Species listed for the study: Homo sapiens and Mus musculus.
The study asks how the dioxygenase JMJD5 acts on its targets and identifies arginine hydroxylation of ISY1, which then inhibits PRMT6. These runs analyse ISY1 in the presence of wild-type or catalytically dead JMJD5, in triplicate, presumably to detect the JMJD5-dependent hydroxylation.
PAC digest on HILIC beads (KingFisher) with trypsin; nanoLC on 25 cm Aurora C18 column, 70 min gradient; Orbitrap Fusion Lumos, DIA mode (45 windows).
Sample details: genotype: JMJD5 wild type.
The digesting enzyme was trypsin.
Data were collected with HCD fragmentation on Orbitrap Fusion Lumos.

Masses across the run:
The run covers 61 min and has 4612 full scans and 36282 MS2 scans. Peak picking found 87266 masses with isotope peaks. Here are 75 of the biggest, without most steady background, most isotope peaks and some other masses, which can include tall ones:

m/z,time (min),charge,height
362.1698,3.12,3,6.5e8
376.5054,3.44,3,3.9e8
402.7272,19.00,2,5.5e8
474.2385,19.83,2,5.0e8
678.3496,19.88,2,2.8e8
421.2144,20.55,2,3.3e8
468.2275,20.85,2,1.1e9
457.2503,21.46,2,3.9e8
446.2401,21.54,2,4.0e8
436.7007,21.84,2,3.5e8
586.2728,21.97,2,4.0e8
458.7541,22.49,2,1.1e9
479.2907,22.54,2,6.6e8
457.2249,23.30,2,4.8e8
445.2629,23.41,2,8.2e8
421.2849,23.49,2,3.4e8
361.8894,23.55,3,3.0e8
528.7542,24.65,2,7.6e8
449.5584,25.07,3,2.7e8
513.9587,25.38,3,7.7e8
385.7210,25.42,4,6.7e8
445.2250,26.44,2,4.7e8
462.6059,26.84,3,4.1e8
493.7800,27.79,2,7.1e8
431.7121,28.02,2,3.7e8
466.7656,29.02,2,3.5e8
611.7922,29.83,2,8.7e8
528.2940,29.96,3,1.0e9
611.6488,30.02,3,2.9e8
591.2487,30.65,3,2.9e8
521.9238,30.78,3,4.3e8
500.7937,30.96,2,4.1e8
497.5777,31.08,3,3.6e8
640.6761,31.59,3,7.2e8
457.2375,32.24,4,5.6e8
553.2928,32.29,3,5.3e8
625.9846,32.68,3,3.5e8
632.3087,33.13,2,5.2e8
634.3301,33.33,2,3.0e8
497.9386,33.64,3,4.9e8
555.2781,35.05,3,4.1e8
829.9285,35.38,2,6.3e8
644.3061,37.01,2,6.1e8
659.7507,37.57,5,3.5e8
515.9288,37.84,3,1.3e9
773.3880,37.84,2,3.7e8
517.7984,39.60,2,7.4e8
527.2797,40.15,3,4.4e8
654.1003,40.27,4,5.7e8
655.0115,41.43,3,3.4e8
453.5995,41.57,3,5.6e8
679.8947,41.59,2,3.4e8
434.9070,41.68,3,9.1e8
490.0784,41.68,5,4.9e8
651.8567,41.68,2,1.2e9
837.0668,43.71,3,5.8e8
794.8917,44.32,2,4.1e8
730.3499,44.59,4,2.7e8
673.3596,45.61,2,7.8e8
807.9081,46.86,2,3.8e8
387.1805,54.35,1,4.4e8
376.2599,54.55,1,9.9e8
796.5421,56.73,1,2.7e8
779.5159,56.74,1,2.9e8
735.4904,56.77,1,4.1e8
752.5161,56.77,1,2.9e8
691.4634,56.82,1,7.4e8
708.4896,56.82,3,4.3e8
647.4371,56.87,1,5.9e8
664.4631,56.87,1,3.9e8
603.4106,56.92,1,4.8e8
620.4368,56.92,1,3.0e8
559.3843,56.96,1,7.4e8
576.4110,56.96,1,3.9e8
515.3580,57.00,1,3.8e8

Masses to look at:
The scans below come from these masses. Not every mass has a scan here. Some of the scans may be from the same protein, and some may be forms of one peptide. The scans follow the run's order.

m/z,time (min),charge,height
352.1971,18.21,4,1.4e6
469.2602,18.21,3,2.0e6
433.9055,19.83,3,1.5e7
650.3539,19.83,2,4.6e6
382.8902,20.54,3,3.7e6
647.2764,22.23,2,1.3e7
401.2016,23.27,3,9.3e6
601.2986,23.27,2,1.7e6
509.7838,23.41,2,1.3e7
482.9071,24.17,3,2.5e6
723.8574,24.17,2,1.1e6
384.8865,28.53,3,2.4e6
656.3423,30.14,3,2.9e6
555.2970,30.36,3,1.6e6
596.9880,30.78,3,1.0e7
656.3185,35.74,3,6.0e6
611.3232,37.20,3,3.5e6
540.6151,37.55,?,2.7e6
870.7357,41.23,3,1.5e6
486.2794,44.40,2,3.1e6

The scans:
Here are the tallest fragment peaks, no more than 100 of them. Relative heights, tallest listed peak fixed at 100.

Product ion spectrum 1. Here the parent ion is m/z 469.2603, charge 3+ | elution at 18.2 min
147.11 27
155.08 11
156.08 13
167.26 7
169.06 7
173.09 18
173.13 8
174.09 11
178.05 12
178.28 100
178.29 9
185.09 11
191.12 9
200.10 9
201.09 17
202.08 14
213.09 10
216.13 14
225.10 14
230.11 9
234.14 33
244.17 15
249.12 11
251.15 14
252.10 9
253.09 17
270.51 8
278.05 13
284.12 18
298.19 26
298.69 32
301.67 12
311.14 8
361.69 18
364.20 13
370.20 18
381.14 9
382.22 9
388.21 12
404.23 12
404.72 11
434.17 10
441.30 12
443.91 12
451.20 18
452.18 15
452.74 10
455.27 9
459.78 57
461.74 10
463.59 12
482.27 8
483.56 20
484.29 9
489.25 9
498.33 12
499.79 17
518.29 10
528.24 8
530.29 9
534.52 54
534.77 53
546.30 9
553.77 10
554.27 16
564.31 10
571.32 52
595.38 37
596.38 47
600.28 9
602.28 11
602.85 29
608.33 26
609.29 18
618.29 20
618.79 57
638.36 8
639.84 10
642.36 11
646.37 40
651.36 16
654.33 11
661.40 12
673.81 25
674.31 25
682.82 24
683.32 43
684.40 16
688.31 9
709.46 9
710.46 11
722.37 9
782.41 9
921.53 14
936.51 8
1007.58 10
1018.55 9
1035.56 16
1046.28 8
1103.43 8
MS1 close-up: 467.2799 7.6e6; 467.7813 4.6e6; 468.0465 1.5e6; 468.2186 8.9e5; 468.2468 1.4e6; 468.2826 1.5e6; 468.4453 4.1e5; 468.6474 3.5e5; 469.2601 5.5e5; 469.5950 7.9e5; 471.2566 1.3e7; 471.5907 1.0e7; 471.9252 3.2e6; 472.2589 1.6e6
Best hit: NSIRHNLSLHSK
Estimated confidence: 99%
Protein: Forkhead box protein O1 (FOXO1, Q12778) (or a close relative)
Interpreted peaks:
  147.11 y_1
  174.09 a_2
  202.08 b_2
  216.13 y_2-H2O
  234.14 y_2
  361.69 b_6^2
  452.74 b_8-H2O^2
  461.74 b_8^2
  463.59 precursor-NH3^3
  484.29 y_4
  518.29 b_9^2
  546.30 y_9^2
  571.32 y_5
  602.85 y_10^2
  608.33 b_5
  646.37 y_11^2
  684.40 y_6
  722.37 b_6
  1007.58 a_9
  1018.55 b_9-NH3
  1035.56 b_9

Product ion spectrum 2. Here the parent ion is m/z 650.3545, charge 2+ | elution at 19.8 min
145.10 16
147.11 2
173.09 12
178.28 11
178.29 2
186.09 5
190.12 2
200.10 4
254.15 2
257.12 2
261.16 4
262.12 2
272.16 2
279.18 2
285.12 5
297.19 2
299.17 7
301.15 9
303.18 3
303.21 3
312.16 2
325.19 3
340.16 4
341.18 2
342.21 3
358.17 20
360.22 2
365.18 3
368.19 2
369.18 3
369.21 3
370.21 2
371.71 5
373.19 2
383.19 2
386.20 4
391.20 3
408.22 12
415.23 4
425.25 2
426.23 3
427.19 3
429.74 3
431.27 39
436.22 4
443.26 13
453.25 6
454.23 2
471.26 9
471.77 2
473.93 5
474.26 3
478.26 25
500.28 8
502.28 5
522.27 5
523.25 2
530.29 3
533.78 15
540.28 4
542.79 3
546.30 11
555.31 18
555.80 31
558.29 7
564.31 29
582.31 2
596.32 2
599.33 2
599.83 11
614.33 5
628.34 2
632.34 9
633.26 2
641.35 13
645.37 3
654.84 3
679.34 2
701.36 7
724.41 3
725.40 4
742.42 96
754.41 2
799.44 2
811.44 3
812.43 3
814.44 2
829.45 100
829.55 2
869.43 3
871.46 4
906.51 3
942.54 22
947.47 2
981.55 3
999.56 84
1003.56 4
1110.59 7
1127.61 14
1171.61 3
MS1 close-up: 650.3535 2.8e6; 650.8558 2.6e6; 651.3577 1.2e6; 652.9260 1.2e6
Best hit: TAQGLSPVDQRK
Estimated confidence: 99%
Protein: E3 ubiquitin-protein ligase TRIM33 (TRIM33, Q9UPN9)
Interpreted peaks:
  145.10 a_2
  147.11 y_1
  173.09 b_2
  186.09 QG internal
  200.10 AQ internal
  257.12 AQG internal
  299.17 QGL internal
  301.15 b_3
  303.21 y_2
  312.16 PVD internal
  340.16 b_4-H2O
  358.17 b_4
  370.21 AQGL internal
  371.71 y_6^2
  386.20 QGLS internal
  415.23 y_7^2
  431.27 y_3
  443.26 a_5
  453.25 b_5-H2O
  454.23 b_5-NH3
  471.26 b_5
  471.77 y_8^2
  500.28 y_9^2
  530.29 a_6
  540.28 b_6-H2O
  546.30 y_4
  555.31 y_10-H2O^2
  555.80 y_10-NH3^2
  558.29 b_6
  564.31 y_10^2
  596.32 PVDQR internal
  599.83 y_11^2
  628.34 y_5-NH3
  641.35 precursor-H2O^2
  645.37 y_5
  724.41 y_6-H2O
  725.40 y_6-NH3
  742.42 y_6
  754.41 b_8
  811.44 y_7-H2O
  812.43 y_7-NH3
  829.45 y_7
  869.43 b_9
  942.54 y_8
  981.55 y_9-H2O
  999.56 y_9
  1110.59 y_10-NH3
  1127.61 y_10

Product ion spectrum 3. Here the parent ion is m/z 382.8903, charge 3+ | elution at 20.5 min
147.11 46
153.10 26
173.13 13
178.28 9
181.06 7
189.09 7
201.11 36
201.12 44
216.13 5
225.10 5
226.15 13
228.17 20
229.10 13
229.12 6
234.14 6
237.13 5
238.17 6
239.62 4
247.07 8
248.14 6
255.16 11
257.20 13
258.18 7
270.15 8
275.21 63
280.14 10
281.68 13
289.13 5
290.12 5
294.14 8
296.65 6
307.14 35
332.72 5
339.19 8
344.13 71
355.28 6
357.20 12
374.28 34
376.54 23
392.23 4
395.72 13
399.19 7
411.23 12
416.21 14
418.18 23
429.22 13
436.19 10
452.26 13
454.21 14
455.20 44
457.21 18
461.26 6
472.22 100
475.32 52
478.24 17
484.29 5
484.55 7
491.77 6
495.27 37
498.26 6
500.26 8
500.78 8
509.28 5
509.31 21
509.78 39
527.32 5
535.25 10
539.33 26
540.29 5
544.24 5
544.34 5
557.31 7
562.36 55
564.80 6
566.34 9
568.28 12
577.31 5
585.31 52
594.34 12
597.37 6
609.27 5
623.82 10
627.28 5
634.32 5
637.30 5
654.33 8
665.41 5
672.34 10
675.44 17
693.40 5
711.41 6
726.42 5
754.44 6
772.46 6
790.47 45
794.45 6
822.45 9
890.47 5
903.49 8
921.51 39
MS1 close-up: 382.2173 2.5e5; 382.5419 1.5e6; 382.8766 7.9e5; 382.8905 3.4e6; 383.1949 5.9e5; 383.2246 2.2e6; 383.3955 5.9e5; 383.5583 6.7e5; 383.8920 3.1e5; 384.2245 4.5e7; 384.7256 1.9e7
Best hit: KPMDLSTVKK
Estimated confidence: 99%
Protein: E3 ubiquitin-protein ligase TRIM33 (TRIM33, Q9UPN9)
Interpreted peaks:
  147.11 y_1
  173.13 LS-CO internal
  189.09 ST internal
  201.11 PM-CO internal
  201.12 LS internal
  226.15 b_2
  228.17 VK internal
  229.10 PM internal
  229.12 DL internal
  238.17 y_4^2
  247.07 MD internal
  257.20 y_2-H2O
  258.18 y_2-NH3
  275.21 y_2
  281.68 y_5^2
  339.19 b_3-H2O
  344.13 PMD internal
  357.20 b_3
  374.28 y_3
  454.21 b_4-H2O
  455.20 b_4-NH3
  457.21 PMDL internal
  461.26 y_8^2
  472.22 b_4
  475.32 y_4
  491.77 b_9-H2O^2
  500.78 b_9^2
  509.78 y_9^2
  544.24 PMDLS internal
  544.34 y_5-H2O
  557.31 a_5
  562.36 y_5
  568.28 b_5-NH3
  585.31 b_5
  654.33 b_6-H2O
  672.34 b_6
  675.44 y_6
  772.46 y_7-H2O
  790.47 y_7
  903.49 y_8-H2O
  921.51 y_8

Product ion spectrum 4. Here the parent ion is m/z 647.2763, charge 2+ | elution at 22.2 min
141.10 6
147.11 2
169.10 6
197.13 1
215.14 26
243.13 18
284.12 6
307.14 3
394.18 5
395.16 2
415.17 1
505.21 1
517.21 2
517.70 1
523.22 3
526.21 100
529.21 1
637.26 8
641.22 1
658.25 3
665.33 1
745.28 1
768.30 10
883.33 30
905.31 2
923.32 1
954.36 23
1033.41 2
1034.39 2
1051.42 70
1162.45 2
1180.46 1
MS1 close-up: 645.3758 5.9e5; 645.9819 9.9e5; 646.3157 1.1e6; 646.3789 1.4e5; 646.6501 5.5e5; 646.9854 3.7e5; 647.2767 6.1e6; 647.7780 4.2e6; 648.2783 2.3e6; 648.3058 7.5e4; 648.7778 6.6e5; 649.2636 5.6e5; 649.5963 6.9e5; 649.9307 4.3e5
Best hit: IEPADMNESC(+57.02)K
Estimated confidence: 99%
Protein: E3 ubiquitin-protein ligase TRIM33 (TRIM33, Q9UPN9)
Interpreted peaks:
  141.10 PA-CO internal
  147.11 y_1
  169.10 PA internal
  215.14 a_2
  243.13 b_2
  284.12 PAD internal
  307.14 y_2
  394.18 y_3
  415.17 PADM internal
  505.21 y_4-H2O
  517.21 y_9-H2O^2
  517.70 y_9-NH3^2
  523.22 y_4
  526.21 y_9^2
  529.21 PADMN internal
  637.26 y_5
  658.25 PADMNE internal
  768.30 y_6
  883.33 y_7
  954.36 y_8
  1033.41 y_9-H2O
  1034.39 y_9-NH3
  1051.42 y_9
  1162.45 y_10-H2O
  1180.46 y_10

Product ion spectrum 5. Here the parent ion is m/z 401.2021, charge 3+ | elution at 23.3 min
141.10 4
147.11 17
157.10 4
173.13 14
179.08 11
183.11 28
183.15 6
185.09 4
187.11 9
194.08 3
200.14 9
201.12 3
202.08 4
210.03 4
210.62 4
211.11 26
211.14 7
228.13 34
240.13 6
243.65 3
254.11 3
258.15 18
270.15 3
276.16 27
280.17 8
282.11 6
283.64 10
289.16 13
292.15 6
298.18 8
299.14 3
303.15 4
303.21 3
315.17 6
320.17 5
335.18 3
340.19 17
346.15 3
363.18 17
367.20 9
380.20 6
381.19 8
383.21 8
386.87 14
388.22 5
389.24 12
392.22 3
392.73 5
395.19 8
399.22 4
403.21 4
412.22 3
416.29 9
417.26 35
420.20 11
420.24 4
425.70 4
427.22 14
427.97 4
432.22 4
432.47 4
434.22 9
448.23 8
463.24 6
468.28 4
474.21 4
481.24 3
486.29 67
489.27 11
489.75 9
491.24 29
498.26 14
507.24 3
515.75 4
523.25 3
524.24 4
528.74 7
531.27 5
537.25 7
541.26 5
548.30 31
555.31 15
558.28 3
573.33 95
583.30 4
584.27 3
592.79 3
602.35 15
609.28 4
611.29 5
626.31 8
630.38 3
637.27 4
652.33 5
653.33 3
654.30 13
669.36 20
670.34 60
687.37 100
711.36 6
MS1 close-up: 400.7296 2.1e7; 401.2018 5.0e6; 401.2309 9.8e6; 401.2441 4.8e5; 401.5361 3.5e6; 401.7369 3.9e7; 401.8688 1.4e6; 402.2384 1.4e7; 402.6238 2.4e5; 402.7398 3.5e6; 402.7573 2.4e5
Best hit: (+43.01)-YRQYMNRK
Estimated confidence: 85%
Other possibilities: none of these - 15%
Protein: U4/U6.U5 small nuclear ribonucleoprotein 27 kDa protein (SNRNP27, Q8WVK2)
Interpreted peaks:
  147.11 y_1
  179.08 a_1
  303.21 y_2
  335.18 a_2
  346.15 b_2-NH3
  363.18 b_2
  417.26 y_3
  463.24 a_3
  474.21 b_3-NH3
  489.75 y_7-NH3^2
  491.24 b_3
  498.26 y_7^2
  531.27 y_4-NH3
  548.30 y_4
  626.31 a_4
  637.27 b_4-NH3
  654.30 b_4
  711.36 y_5

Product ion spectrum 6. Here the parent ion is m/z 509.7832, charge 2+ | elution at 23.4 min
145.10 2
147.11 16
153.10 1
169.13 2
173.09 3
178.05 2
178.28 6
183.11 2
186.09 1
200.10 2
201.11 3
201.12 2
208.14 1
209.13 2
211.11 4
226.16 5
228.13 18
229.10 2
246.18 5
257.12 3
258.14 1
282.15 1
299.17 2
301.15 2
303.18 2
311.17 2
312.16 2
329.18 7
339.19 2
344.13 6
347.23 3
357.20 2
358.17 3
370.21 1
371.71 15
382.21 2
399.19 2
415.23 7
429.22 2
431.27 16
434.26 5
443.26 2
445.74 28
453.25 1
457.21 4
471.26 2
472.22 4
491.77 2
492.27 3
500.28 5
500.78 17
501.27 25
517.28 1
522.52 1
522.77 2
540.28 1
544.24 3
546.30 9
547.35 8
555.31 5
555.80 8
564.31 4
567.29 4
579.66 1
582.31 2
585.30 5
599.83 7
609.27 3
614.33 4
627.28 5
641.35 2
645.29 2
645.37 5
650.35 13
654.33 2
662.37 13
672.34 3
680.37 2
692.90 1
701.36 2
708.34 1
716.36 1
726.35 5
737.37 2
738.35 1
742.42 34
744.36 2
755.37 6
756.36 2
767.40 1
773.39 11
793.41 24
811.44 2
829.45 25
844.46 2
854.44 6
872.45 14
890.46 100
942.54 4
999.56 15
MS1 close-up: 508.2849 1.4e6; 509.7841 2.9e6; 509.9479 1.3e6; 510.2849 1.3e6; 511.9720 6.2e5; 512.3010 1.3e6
Against scan 3, this peptide measures about 128.10 Da lighter. Recurring here: scan 3's b_2, b_3, b_4, b_5, b_6 and y_1. Shifted by that mass: scan 3's y_3 to 246.18 (y_2 here), y_4 to 347.23 (y_3 here), y_5 to 434.26 (y_4 here), y_6 to 547.35 (y_5 here), y_7 to 662.37 (y_6 here).
Best hit: KPMDLSTVK
Estimated confidence: 99%
Protein: E3 ubiquitin-protein ligase TRIM33 (TRIM33, Q9UPN9)
Interpreted peaks:
  147.11 y_1
  183.11 LS-H2O internal
  201.11 PM-CO internal
  201.12 LS internal
  208.14 b_2-H2O
  209.13 b_2-NH3
  226.16 b_2
  229.10 PM internal
  246.18 y_2
  339.19 b_3-H2O
  344.13 PMD internal
  347.23 y_3
  357.20 b_3
  434.26 y_4
  445.74 y_8^2
  457.21 PMDL internal
  472.22 b_4
  500.78 precursor-H2O^2
  501.27 precursor-NH3^2
  544.24 PMDLS internal
  547.35 y_5
  585.30 b_5
  645.29 PMDLST internal
  654.33 b_6-H2O
  662.37 y_6
  672.34 b_6
  755.37 b_7-H2O
  756.36 b_7-NH3
  773.39 b_7
  793.41 y_7
  844.46 a_8
  854.44 b_8-H2O
  872.45 b_8
  890.46 y_8

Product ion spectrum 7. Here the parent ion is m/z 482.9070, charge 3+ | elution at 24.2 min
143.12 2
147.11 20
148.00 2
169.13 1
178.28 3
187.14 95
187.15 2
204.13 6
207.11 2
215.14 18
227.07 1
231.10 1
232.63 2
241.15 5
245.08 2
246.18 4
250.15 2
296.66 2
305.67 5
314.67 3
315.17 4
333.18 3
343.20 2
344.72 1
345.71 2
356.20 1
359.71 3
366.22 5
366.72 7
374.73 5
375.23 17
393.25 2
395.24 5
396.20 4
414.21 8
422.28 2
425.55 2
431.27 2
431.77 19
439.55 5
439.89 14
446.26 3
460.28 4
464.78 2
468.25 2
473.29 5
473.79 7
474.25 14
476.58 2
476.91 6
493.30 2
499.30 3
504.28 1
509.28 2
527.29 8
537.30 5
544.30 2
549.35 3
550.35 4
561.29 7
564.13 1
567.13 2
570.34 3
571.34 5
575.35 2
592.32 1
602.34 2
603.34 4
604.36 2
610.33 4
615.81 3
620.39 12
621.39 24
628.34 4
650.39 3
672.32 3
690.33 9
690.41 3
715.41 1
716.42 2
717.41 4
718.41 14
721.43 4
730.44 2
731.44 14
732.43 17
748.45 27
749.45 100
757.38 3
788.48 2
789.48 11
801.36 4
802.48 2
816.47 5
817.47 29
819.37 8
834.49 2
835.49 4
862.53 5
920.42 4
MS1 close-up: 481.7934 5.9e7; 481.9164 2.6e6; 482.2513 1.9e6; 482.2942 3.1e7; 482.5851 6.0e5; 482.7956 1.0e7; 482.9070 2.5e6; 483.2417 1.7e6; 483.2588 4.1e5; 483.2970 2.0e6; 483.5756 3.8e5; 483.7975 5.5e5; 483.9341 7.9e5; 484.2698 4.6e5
Best hit: ERQITEEDLEGK
Estimated confidence: 99%
Protein: U4/U6.U5 small nuclear ribonucleoprotein 27 kDa protein (SNRNP27, Q8WVK2)
Interpreted peaks:
  147.11 y_1
  204.13 y_2
  305.67 b_5-H2O^2
  314.67 b_5^2
  315.17 y_3-H2O
  333.18 y_3
  396.20 b_3-H2O
  414.21 b_3
  446.26 y_4
  499.30 a_4
  509.28 b_4-H2O
  527.29 b_4
  561.29 y_5
  610.33 b_5-H2O
  628.34 b_5
  672.32 y_6-H2O
  690.33 y_6
  757.38 b_6
  801.36 y_7-H2O
  819.37 y_7
  920.42 y_8
Another precursor seems to contribute: EDALDFKK, charge 2, m/z 483.25; its peaks: b_2 245.08, y_3 422.28, y_4 537.30, y_5 650.39, y_6 721.43

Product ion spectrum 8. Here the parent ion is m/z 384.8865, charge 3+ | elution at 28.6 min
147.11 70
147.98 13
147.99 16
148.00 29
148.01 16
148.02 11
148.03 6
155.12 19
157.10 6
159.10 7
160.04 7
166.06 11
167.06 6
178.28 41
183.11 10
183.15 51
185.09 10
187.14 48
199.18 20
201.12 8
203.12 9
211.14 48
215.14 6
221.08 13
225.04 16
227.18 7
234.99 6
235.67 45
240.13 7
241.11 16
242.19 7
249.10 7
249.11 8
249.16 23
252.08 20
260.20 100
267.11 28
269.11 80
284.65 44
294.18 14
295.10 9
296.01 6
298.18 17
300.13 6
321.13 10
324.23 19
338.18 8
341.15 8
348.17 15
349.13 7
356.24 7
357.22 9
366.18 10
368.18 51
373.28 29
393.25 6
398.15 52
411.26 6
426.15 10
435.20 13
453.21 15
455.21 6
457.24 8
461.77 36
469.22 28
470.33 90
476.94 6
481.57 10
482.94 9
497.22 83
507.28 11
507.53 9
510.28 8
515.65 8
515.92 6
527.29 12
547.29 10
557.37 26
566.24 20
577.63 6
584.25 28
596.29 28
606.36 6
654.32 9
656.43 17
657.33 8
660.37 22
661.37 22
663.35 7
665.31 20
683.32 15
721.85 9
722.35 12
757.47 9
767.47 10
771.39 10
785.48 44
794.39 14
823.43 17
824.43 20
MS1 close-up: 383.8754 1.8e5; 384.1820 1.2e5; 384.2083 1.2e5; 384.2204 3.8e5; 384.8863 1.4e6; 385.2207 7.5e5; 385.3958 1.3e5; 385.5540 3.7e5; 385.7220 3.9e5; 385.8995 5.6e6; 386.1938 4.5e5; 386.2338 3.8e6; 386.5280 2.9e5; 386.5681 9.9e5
Best hit: VMHEVSPILK
Estimated confidence: 99%
Protein: Protocadherin-19 (PCDH19, Q8TAB3)
Interpreted peaks:
  147.11 y_1
  187.14 y_3^2
  203.12 a_2
  235.67 y_4^2
  242.19 y_2-H2O
  249.11 b_4^2
  260.20 y_2
  298.18 SPI internal
  324.23 PIL internal
  348.17 HEV-H2O internal
  366.18 HEV internal
  368.18 b_3
  373.28 y_3
  398.15 MHE internal
  411.26 SPIL internal
  453.21 HEVS internal
  461.77 y_8^2
  469.22 a_4
  470.33 y_4
  497.22 b_4
  527.29 y_9^2
  557.37 y_5
  596.29 b_5
  656.43 y_6
  665.31 b_6-H2O
  683.32 b_6
  767.47 y_7-H2O
  785.48 y_7

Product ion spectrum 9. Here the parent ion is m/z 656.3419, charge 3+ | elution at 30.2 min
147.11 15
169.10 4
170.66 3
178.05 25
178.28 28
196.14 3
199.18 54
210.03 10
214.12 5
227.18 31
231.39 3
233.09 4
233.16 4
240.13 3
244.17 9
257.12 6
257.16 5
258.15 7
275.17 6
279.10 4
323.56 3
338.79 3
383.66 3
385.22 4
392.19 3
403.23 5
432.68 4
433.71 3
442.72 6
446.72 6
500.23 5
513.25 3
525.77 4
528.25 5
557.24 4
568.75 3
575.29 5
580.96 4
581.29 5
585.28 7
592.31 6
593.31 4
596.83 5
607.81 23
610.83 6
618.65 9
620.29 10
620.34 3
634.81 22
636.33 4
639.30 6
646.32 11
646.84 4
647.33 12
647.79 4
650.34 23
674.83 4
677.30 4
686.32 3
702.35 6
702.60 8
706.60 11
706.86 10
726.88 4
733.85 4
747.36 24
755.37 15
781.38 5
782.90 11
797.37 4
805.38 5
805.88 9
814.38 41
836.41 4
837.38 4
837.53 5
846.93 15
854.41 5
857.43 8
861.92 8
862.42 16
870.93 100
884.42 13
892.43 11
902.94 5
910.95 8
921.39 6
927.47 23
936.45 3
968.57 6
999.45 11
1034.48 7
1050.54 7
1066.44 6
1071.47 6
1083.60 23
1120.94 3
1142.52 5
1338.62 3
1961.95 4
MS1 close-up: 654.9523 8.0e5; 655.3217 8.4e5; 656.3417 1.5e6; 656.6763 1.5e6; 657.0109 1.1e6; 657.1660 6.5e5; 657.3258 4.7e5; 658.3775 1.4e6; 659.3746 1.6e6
Best hit: LLIGGRNIMDHTNEQQK
Estimated confidence: 99%
Protein: Kinesin-like protein KIF3C (KIF3C, O14782)
Interpreted peaks:
  147.11 y_1
  199.18 a_2
  227.18 b_2
  257.12 QQ internal
  257.16 y_2-H2O
  258.15 y_2-NH3
  275.17 y_2
  385.22 y_3-H2O
  403.23 y_3
  433.71 y_7-H2O^2
  442.72 y_7^2
  500.23 y_8^2
  580.96 y_15^3
  581.29 y_15^3 M+1
  610.83 b_11^2
  618.65 y_16^3
  646.32 y_5
  650.34 precursor-H2O^3
  747.36 y_6
  782.90 b_14^2
  805.38 y_14-H2O^2
  805.88 y_14-NH3^2
  814.38 y_14^2
  837.53 b_8
  846.93 b_15^2
  861.92 y_15-H2O^2
  862.42 y_15-NH3^2
  870.93 y_15^2
  884.42 y_7
  910.95 b_16^2
  927.47 y_16^2
  968.57 b_9
  999.45 y_8
  1083.60 b_10

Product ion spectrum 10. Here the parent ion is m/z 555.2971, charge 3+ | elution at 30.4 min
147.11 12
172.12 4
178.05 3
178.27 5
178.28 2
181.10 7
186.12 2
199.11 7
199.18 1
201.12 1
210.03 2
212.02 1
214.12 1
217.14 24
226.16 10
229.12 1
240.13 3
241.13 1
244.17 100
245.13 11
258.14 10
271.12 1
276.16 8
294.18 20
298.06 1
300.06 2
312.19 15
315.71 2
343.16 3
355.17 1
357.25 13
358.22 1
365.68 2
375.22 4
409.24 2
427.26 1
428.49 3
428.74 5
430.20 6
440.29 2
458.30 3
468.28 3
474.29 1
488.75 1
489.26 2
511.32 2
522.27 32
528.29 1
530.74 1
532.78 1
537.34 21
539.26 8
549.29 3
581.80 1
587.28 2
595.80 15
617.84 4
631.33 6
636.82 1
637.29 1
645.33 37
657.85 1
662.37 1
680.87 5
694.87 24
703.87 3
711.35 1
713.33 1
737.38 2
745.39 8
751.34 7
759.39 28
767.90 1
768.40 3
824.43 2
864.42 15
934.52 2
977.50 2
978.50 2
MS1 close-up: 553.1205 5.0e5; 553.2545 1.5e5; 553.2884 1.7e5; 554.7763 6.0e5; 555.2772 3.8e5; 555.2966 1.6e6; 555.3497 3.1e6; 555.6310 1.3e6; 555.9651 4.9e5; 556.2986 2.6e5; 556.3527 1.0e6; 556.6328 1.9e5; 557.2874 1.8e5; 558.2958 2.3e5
Best hit: TRGDGSRFAELVVEK
Estimated confidence: 99%
Protein: Protocadherin-19 (PCDH19, Q8TAB3)
Interpreted peaks:
  147.11 y_1
  241.13 b_2-NH3
  258.14 y_2-H2O
  276.16 y_2
  365.68 b_7^2
  375.22 y_3
  430.20 b_4
  474.29 y_4
  530.74 b_10-NH3^2
  539.26 b_10^2
  549.29 precursor-H2O^3
  587.28 b_11-NH3^2
  595.80 b_11^2
  617.84 y_11^2
  636.82 b_12-NH3^2
  645.33 b_12^2
  694.87 b_13^2
  703.87 y_13^2
  713.33 b_7-NH3
  759.39 b_14^2
  934.52 y_8

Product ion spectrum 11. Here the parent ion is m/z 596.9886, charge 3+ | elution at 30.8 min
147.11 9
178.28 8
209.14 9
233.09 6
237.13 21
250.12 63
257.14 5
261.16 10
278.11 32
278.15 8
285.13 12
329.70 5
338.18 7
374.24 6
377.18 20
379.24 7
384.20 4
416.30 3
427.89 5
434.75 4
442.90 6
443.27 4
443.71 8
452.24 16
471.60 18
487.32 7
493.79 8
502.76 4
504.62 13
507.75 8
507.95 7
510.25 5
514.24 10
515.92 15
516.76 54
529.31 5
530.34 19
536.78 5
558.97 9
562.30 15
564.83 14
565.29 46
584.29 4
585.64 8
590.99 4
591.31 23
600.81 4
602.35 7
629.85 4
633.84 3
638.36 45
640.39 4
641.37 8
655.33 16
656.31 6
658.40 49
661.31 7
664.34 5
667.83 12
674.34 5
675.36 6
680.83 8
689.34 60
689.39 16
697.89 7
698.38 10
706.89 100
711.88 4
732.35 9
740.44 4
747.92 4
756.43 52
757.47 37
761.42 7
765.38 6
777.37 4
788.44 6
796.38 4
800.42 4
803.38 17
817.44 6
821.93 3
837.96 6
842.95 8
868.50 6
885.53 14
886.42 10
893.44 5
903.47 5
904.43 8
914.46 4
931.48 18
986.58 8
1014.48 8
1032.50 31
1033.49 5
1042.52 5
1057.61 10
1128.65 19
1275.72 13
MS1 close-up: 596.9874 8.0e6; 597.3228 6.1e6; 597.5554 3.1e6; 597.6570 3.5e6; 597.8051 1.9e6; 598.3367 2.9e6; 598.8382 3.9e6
Best hit: NYVHFAATQVQNRIK
Estimated confidence: 99%
Protein: E3 ubiquitin-protein ligase TRIM33 (TRIM33, Q9UPN9)
Interpreted peaks:
  147.11 y_1
  250.12 a_2
  257.14 HF-CO internal
  278.11 b_2
  285.13 HF internal
  329.70 y_5^2
  377.18 b_3
  379.24 y_6^2
  384.20 VHF internal
  416.30 y_3
  434.75 y_7-NH3^2
  443.27 y_7^2
  443.71 b_8-H2O^2
  471.60 y_12^3
  493.79 y_8^2
  504.62 y_13^3
  514.24 b_4
  529.31 y_9^2
  530.34 y_4
  558.97 y_14^3
  564.83 y_10^2
  590.99 precursor-H2O^3
  591.31 precursor-NH3^3
  629.85 y_11-NH3^2
  638.36 y_11^2
  641.37 y_5-NH3
  658.40 y_5
  661.31 b_5
  697.89 y_12-H2O^2
  698.38 y_12-NH3^2
  706.89 y_12^2
  732.35 b_6
  740.44 y_6-NH3
  747.92 y_13-NH3^2
  756.43 y_13^2
  757.47 y_6
  765.38 b_13^2
  803.38 b_7
  821.93 b_14^2
  837.96 y_14^2
  868.50 y_7-NH3
  885.53 y_7
  886.42 b_8-H2O
  904.43 b_8
  986.58 y_8
  1014.48 b_9-H2O
  1057.61 y_9
  1128.65 y_10
  1275.72 y_11
Another precursor seems to contribute: HVLTSHIDEPPTQNQSDLLNK, charge 4, m/z 597.31; its peaks: b_2 237.13, y_2 261.16, y_3 374.24, y_4 487.32, y_5 602.35, b_6 675.36, y_6 689.39, b_7 788.44, y_7 817.44, b_8 903.47, y_8 931.48

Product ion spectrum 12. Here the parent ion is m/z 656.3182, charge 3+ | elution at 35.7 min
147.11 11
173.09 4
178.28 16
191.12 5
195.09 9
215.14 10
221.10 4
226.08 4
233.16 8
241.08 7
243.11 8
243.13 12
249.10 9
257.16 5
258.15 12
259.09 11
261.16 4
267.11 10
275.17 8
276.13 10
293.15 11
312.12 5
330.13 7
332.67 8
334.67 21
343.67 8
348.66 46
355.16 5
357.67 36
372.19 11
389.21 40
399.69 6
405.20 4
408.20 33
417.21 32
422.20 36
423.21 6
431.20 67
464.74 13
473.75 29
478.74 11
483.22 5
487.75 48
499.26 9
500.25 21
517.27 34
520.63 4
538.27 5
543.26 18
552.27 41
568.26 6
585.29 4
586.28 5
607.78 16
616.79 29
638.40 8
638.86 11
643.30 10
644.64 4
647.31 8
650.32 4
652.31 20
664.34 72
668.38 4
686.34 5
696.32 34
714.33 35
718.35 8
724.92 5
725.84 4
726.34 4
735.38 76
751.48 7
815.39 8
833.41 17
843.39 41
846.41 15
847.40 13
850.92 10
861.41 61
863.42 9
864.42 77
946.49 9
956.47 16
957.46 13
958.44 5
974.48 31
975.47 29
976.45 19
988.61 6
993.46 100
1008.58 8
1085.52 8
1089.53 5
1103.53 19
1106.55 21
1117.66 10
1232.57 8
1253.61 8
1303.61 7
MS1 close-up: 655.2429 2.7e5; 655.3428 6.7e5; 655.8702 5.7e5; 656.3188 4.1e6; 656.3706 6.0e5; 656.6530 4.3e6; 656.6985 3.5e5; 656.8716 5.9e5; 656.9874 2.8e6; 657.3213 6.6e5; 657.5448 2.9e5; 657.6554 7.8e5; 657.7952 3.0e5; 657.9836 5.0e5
Best hit: EHRYQFIEEAFQNQK
Estimated confidence: 50%
Other possibilities: EHRYQFLEEAFQNQK - 50%
Protein: E3 ubiquitin-protein ligase TRIM33 (TRIM33, Q9UPN9) (or a close relative)
Interpreted peaks, assuming the first:
  147.11 y_1
  215.14 IE-CO internal
  233.16 FI-CO internal
  241.08 EE-H2O internal
  243.11 QN internal
  243.13 IE internal
  249.10 b_2-H2O
  257.16 y_2-H2O
  258.15 y_2-NH3
  259.09 EE internal
  261.16 FI internal
  267.11 b_2
  275.17 y_2
  276.13 QF internal
  312.12 EEA-H2O internal
  330.13 EEA internal
  332.67 y_5^2
  348.66 b_5-H2O^2
  357.67 b_5^2
  372.19 y_3-NH3
  389.21 y_3
  405.20 b_3-H2O
  422.20 b_6-H2O^2
  423.21 b_3
  431.20 b_6^2
  478.74 b_7-H2O^2
  487.75 b_7^2
  499.26 y_4-H2O
  500.25 y_4-NH3
  517.27 y_4
  543.26 b_8-H2O^2
  552.27 b_8^2
  568.26 b_4-H2O
  585.29 HRYQ internal
  586.28 b_4
  607.78 b_9-H2O^2
  616.79 b_9^2
  643.30 b_10-H2O^2
  647.31 y_5-NH3
  650.32 precursor-H2O^3
  652.31 b_10^2
  664.34 y_5
  686.34 a_5
  696.32 b_5-H2O
  714.33 b_5
  718.35 y_6-NH3
  725.84 b_11^2
  726.34 b_11^2 M+1
  735.38 y_6
  833.41 a_6
  843.39 b_6-H2O
  846.41 y_7-H2O
  847.40 y_7-NH3
  850.92 y_13^2
  861.41 b_6
  864.42 y_7
  946.49 a_7
  956.47 b_7-H2O
  957.46 b_7-NH3
  974.48 b_7
  993.46 y_8
  1085.52 b_8-H2O
  1103.53 b_8
  1106.55 y_9
  1232.57 b_9
  1253.61 y_10
  1303.61 b_10

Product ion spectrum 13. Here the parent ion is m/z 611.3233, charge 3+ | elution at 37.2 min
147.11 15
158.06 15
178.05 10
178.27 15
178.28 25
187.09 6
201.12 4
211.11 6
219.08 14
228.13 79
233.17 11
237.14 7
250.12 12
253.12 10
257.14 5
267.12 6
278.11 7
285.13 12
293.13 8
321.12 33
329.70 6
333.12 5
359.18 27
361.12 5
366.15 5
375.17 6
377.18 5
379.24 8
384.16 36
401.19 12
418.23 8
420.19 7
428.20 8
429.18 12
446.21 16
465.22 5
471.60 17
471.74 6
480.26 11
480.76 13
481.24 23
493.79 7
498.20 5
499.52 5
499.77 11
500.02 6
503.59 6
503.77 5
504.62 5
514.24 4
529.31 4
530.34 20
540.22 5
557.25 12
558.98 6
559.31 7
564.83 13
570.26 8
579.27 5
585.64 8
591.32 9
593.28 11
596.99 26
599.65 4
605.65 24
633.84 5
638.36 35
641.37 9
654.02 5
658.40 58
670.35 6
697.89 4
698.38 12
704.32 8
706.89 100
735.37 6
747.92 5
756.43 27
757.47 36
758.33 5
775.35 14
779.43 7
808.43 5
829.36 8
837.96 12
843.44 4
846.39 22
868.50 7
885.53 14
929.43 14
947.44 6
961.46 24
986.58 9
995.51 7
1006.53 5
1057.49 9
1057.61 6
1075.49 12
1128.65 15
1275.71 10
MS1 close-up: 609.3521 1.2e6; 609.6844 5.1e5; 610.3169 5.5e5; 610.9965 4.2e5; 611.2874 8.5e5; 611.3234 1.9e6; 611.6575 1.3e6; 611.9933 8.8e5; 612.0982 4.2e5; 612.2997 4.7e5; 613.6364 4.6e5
Against scan 11, the neutral mass is about 43.00 Da heavier. The peaks in common include scan 11's y_11, y_11^2, y_12^2, y_12^3, y_13^2, y_13^3, y_14^2 and y_14^3. Moved by the same mass: that scan's b_2 to 321.12, b_3 to 420.19, b_4 to 557.25, b_5 to 704.32, b_6 to 775.35.
Best hit: (+43.01)-NYVHFAATQVQNRIK
Estimated confidence: 85%
Other possibilities: none of these - 15%
Protein: E3 ubiquitin-protein ligase TRIM33 (TRIM33, Q9UPN9)
Interpreted peaks:
  147.11 y_1
  158.06 b_1
  228.13 QV internal
  237.14 VH internal
  257.14 HF-CO internal
  285.13 HF internal
  293.13 a_2
  321.12 b_2
  329.70 y_5^2
  379.24 y_6^2
  420.19 b_3
  465.22 b_8-H2O^2
  471.60 y_12^3
  493.79 y_8^2
  504.62 y_13^3
  529.31 y_9^2
  530.34 y_4
  540.22 b_4-NH3
  557.25 b_4
  558.98 y_14^3
  559.31 y_14^3 M+1
  564.83 y_10^2
  605.65 precursor-NH3^3
  638.36 y_11^2
  641.37 y_5-NH3
  658.40 y_5
  697.89 y_12-H2O^2
  698.38 y_12-NH3^2
  704.32 b_5
  706.89 y_12^2
  747.92 y_13-NH3^2
  756.43 y_13^2
  757.47 y_6
  758.33 b_6-NH3
  775.35 b_6
  829.36 b_7-NH3
  837.96 y_14^2
  846.39 b_7
  868.50 y_7-NH3
  885.53 y_7
  929.43 b_8-H2O
  947.44 b_8
  986.58 y_8
  1057.49 b_9-H2O
  1057.61 y_9
  1075.49 b_9
  1128.65 y_10
  1275.71 y_11

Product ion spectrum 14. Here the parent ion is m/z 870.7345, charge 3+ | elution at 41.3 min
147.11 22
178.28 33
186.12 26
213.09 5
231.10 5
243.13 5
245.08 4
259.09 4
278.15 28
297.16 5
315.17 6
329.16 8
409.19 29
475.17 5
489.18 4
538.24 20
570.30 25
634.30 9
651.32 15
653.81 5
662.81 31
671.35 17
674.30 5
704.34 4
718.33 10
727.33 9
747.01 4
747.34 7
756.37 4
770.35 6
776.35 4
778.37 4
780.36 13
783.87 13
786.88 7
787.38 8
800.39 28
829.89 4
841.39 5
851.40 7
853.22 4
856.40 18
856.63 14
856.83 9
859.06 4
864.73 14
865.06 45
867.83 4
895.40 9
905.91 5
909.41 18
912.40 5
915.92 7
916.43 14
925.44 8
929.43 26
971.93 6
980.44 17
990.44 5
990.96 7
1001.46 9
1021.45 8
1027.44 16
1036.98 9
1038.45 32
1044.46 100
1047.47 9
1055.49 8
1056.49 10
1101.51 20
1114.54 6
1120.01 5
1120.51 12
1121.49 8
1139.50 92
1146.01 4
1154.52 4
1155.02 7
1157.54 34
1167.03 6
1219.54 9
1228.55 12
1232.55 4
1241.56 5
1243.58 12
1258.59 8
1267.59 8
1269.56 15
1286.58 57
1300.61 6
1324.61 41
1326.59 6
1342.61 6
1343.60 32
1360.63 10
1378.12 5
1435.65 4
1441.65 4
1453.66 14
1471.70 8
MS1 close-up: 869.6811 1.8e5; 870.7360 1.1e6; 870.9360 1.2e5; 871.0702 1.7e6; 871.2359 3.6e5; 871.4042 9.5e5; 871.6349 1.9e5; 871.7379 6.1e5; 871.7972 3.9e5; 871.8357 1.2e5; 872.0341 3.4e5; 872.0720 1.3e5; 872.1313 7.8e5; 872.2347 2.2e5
Best hit: (+43.01)-ERQITEEDLEGKTEEEIEMMK
Estimated confidence: 75%
Other possibilities: none of these - 25%
Protein: U4/U6.U5 small nuclear ribonucleoprotein 27 kDa protein (SNRNP27, Q8WVK2), if the peptide is right
Interpreted peaks:
  147.11 y_1
  186.12 GK internal
  213.09 TE-H2O internal
  231.10 TE internal
  243.13 LE internal
  245.08 ED internal
  259.09 EE internal
  278.15 y_2
  297.16 EGK-H2O internal
  315.17 EGK internal
  329.16 b_2
  409.19 y_3
  475.17 TEED internal
  489.18 TEEE internal
  538.24 y_4
  570.30 b_4
  634.30 y_10^2
  651.32 y_5
  653.81 y_11-H2O^2
  662.81 y_11^2
  671.35 b_5
  718.33 y_12-H2O^2
  727.33 y_12^2
  778.37 b_13-NH3^2
  780.36 y_6
  783.87 y_13^2
  786.88 b_13^2
  787.38 b_13^2 M+1
  800.39 b_6
  841.39 y_14^2
  851.40 b_14^2
  864.73 precursor-H2O^3
  865.06 precursor-NH3^3
  905.91 y_15^2
  909.41 y_7
  912.40 b_7-NH3
  915.92 b_15^2
  916.43 b_15^2 M+1
  929.43 b_7
  971.93 b_16-NH3^2
  980.44 b_16^2
  1027.44 b_8-NH3
  1036.98 b_17^2
  1038.45 y_8
  1044.46 b_8
  1101.51 b_18^2
  1121.49 y_9-H2O
  1139.50 y_9
  1157.54 b_9
  1167.03 b_19^2
  1232.55 b_20^2
  1258.59 a_10
  1267.59 y_10
  1269.56 b_10-NH3
  1286.58 b_10
  1324.61 y_11
  1326.59 b_11-NH3
  1343.60 b_11
  1435.65 y_12-H2O
  1453.66 y_12
  1471.70 b_12

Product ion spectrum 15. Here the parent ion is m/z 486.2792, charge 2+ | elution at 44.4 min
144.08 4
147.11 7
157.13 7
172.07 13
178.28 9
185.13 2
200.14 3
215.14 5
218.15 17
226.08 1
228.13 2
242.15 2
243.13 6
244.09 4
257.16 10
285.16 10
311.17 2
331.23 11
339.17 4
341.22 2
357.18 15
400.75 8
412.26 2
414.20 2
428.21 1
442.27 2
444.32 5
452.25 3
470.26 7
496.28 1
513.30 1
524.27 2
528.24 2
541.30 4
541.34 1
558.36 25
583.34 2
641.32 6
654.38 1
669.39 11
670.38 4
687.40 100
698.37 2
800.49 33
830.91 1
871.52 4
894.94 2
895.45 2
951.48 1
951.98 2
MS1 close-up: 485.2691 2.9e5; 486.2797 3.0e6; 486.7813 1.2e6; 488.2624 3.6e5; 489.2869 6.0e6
Best hit: (+43.01)-GAIENLLAK
Estimated confidence: 90%
Protein: E3 ubiquitin-protein ligase TRIM33 (TRIM33, Q9UPN9)
Interpreted peaks:
  144.08 a_2
  147.11 y_1
  157.13 AI-CO internal
  172.07 b_2
  185.13 AI internal
  200.14 y_2-H2O
  215.14 IE-CO internal
  218.15 y_2
  226.08 EN-H2O internal
  228.13 NL internal
  243.13 IE internal
  244.09 EN internal
  257.16 a_3
  285.16 b_3
  331.23 y_3
  339.17 IEN-H2O internal
  341.22 NLL internal
  357.18 IEN internal
  400.75 y_7^2
  412.26 NLLA internal
  414.20 b_4
  428.21 AIEN internal
  444.32 y_4
  470.26 IENL internal
  528.24 b_5
  541.34 y_5-NH3
  558.36 y_5
  641.32 b_6
  669.39 y_6-H2O
  670.38 y_6-NH3
  687.40 y_6
  800.49 y_7
  871.52 y_8

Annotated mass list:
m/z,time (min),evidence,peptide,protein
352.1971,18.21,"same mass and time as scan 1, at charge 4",NSIRHNLSLHSK,FOXO1 (or a close relative)
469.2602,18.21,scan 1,NSIRHNLSLHSK,FOXO1 (or a close relative)
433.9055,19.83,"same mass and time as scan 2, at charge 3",TAQGLSPVDQRK,TRIM33
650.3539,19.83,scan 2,TAQGLSPVDQRK,TRIM33
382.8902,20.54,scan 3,KPMDLSTVKK,TRIM33
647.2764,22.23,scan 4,IEPADMNESC(+57.02)K,TRIM33
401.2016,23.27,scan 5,(+43.01)-YRQYMNRK,SNRNP27
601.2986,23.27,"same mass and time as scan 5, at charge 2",(+43.01)-YRQYMNRK,SNRNP27
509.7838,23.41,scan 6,KPMDLSTVK,TRIM33
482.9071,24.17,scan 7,ERQITEEDLEGK,SNRNP27
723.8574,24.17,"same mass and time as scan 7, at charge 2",ERQITEEDLEGK,SNRNP27
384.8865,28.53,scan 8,VMHEVSPILK,PCDH19
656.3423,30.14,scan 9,LLIGGRNIMDHTNEQQK,KIF3C
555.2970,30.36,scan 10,TRGDGSRFAELVVEK,PCDH19
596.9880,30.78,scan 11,NYVHFAATQVQNRIK,TRIM33
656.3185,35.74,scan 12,EHRYQFIEEAFQNQK (I or L uncertain),TRIM33 (or a close relative)
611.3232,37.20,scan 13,(+43.01)-NYVHFAATQVQNRIK,TRIM33
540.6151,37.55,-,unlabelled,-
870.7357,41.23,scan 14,(+43.01)-ERQITEEDLEGKTEEEIEMMK (uncertain),"SNRNP27, if the peptide is right"
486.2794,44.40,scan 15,(+43.01)-GAIENLLAK,TRIM33

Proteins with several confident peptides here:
- Scans 2, 3, 4, 6, 11, 12, 13 and 15: 7 peptides of E3 ubiquitin-protein ligase TRIM33 (TRIM33, Q9UPN9). These scans cover residues 306-329, 335-349, 840-850, 954-965 and 999-1008 of its 1127 residues. 1 of the peptides could also come from a close relative.
- Scans 5 and 7: 2 peptides of U4/U6.U5 small nuclear ribonucleoprotein 27 kDa protein (SNRNP27, Q8WVK2). These scans cover residues 85-96 and 137-144 of its 155 residues. Scan 14 may belong here too.
- Scans 8 and 10: 2 peptides of Protocadherin-19 (PCDH19, Q8TAB3). These scans cover residues 180-194 and 1121-1130 of its 1148 residues.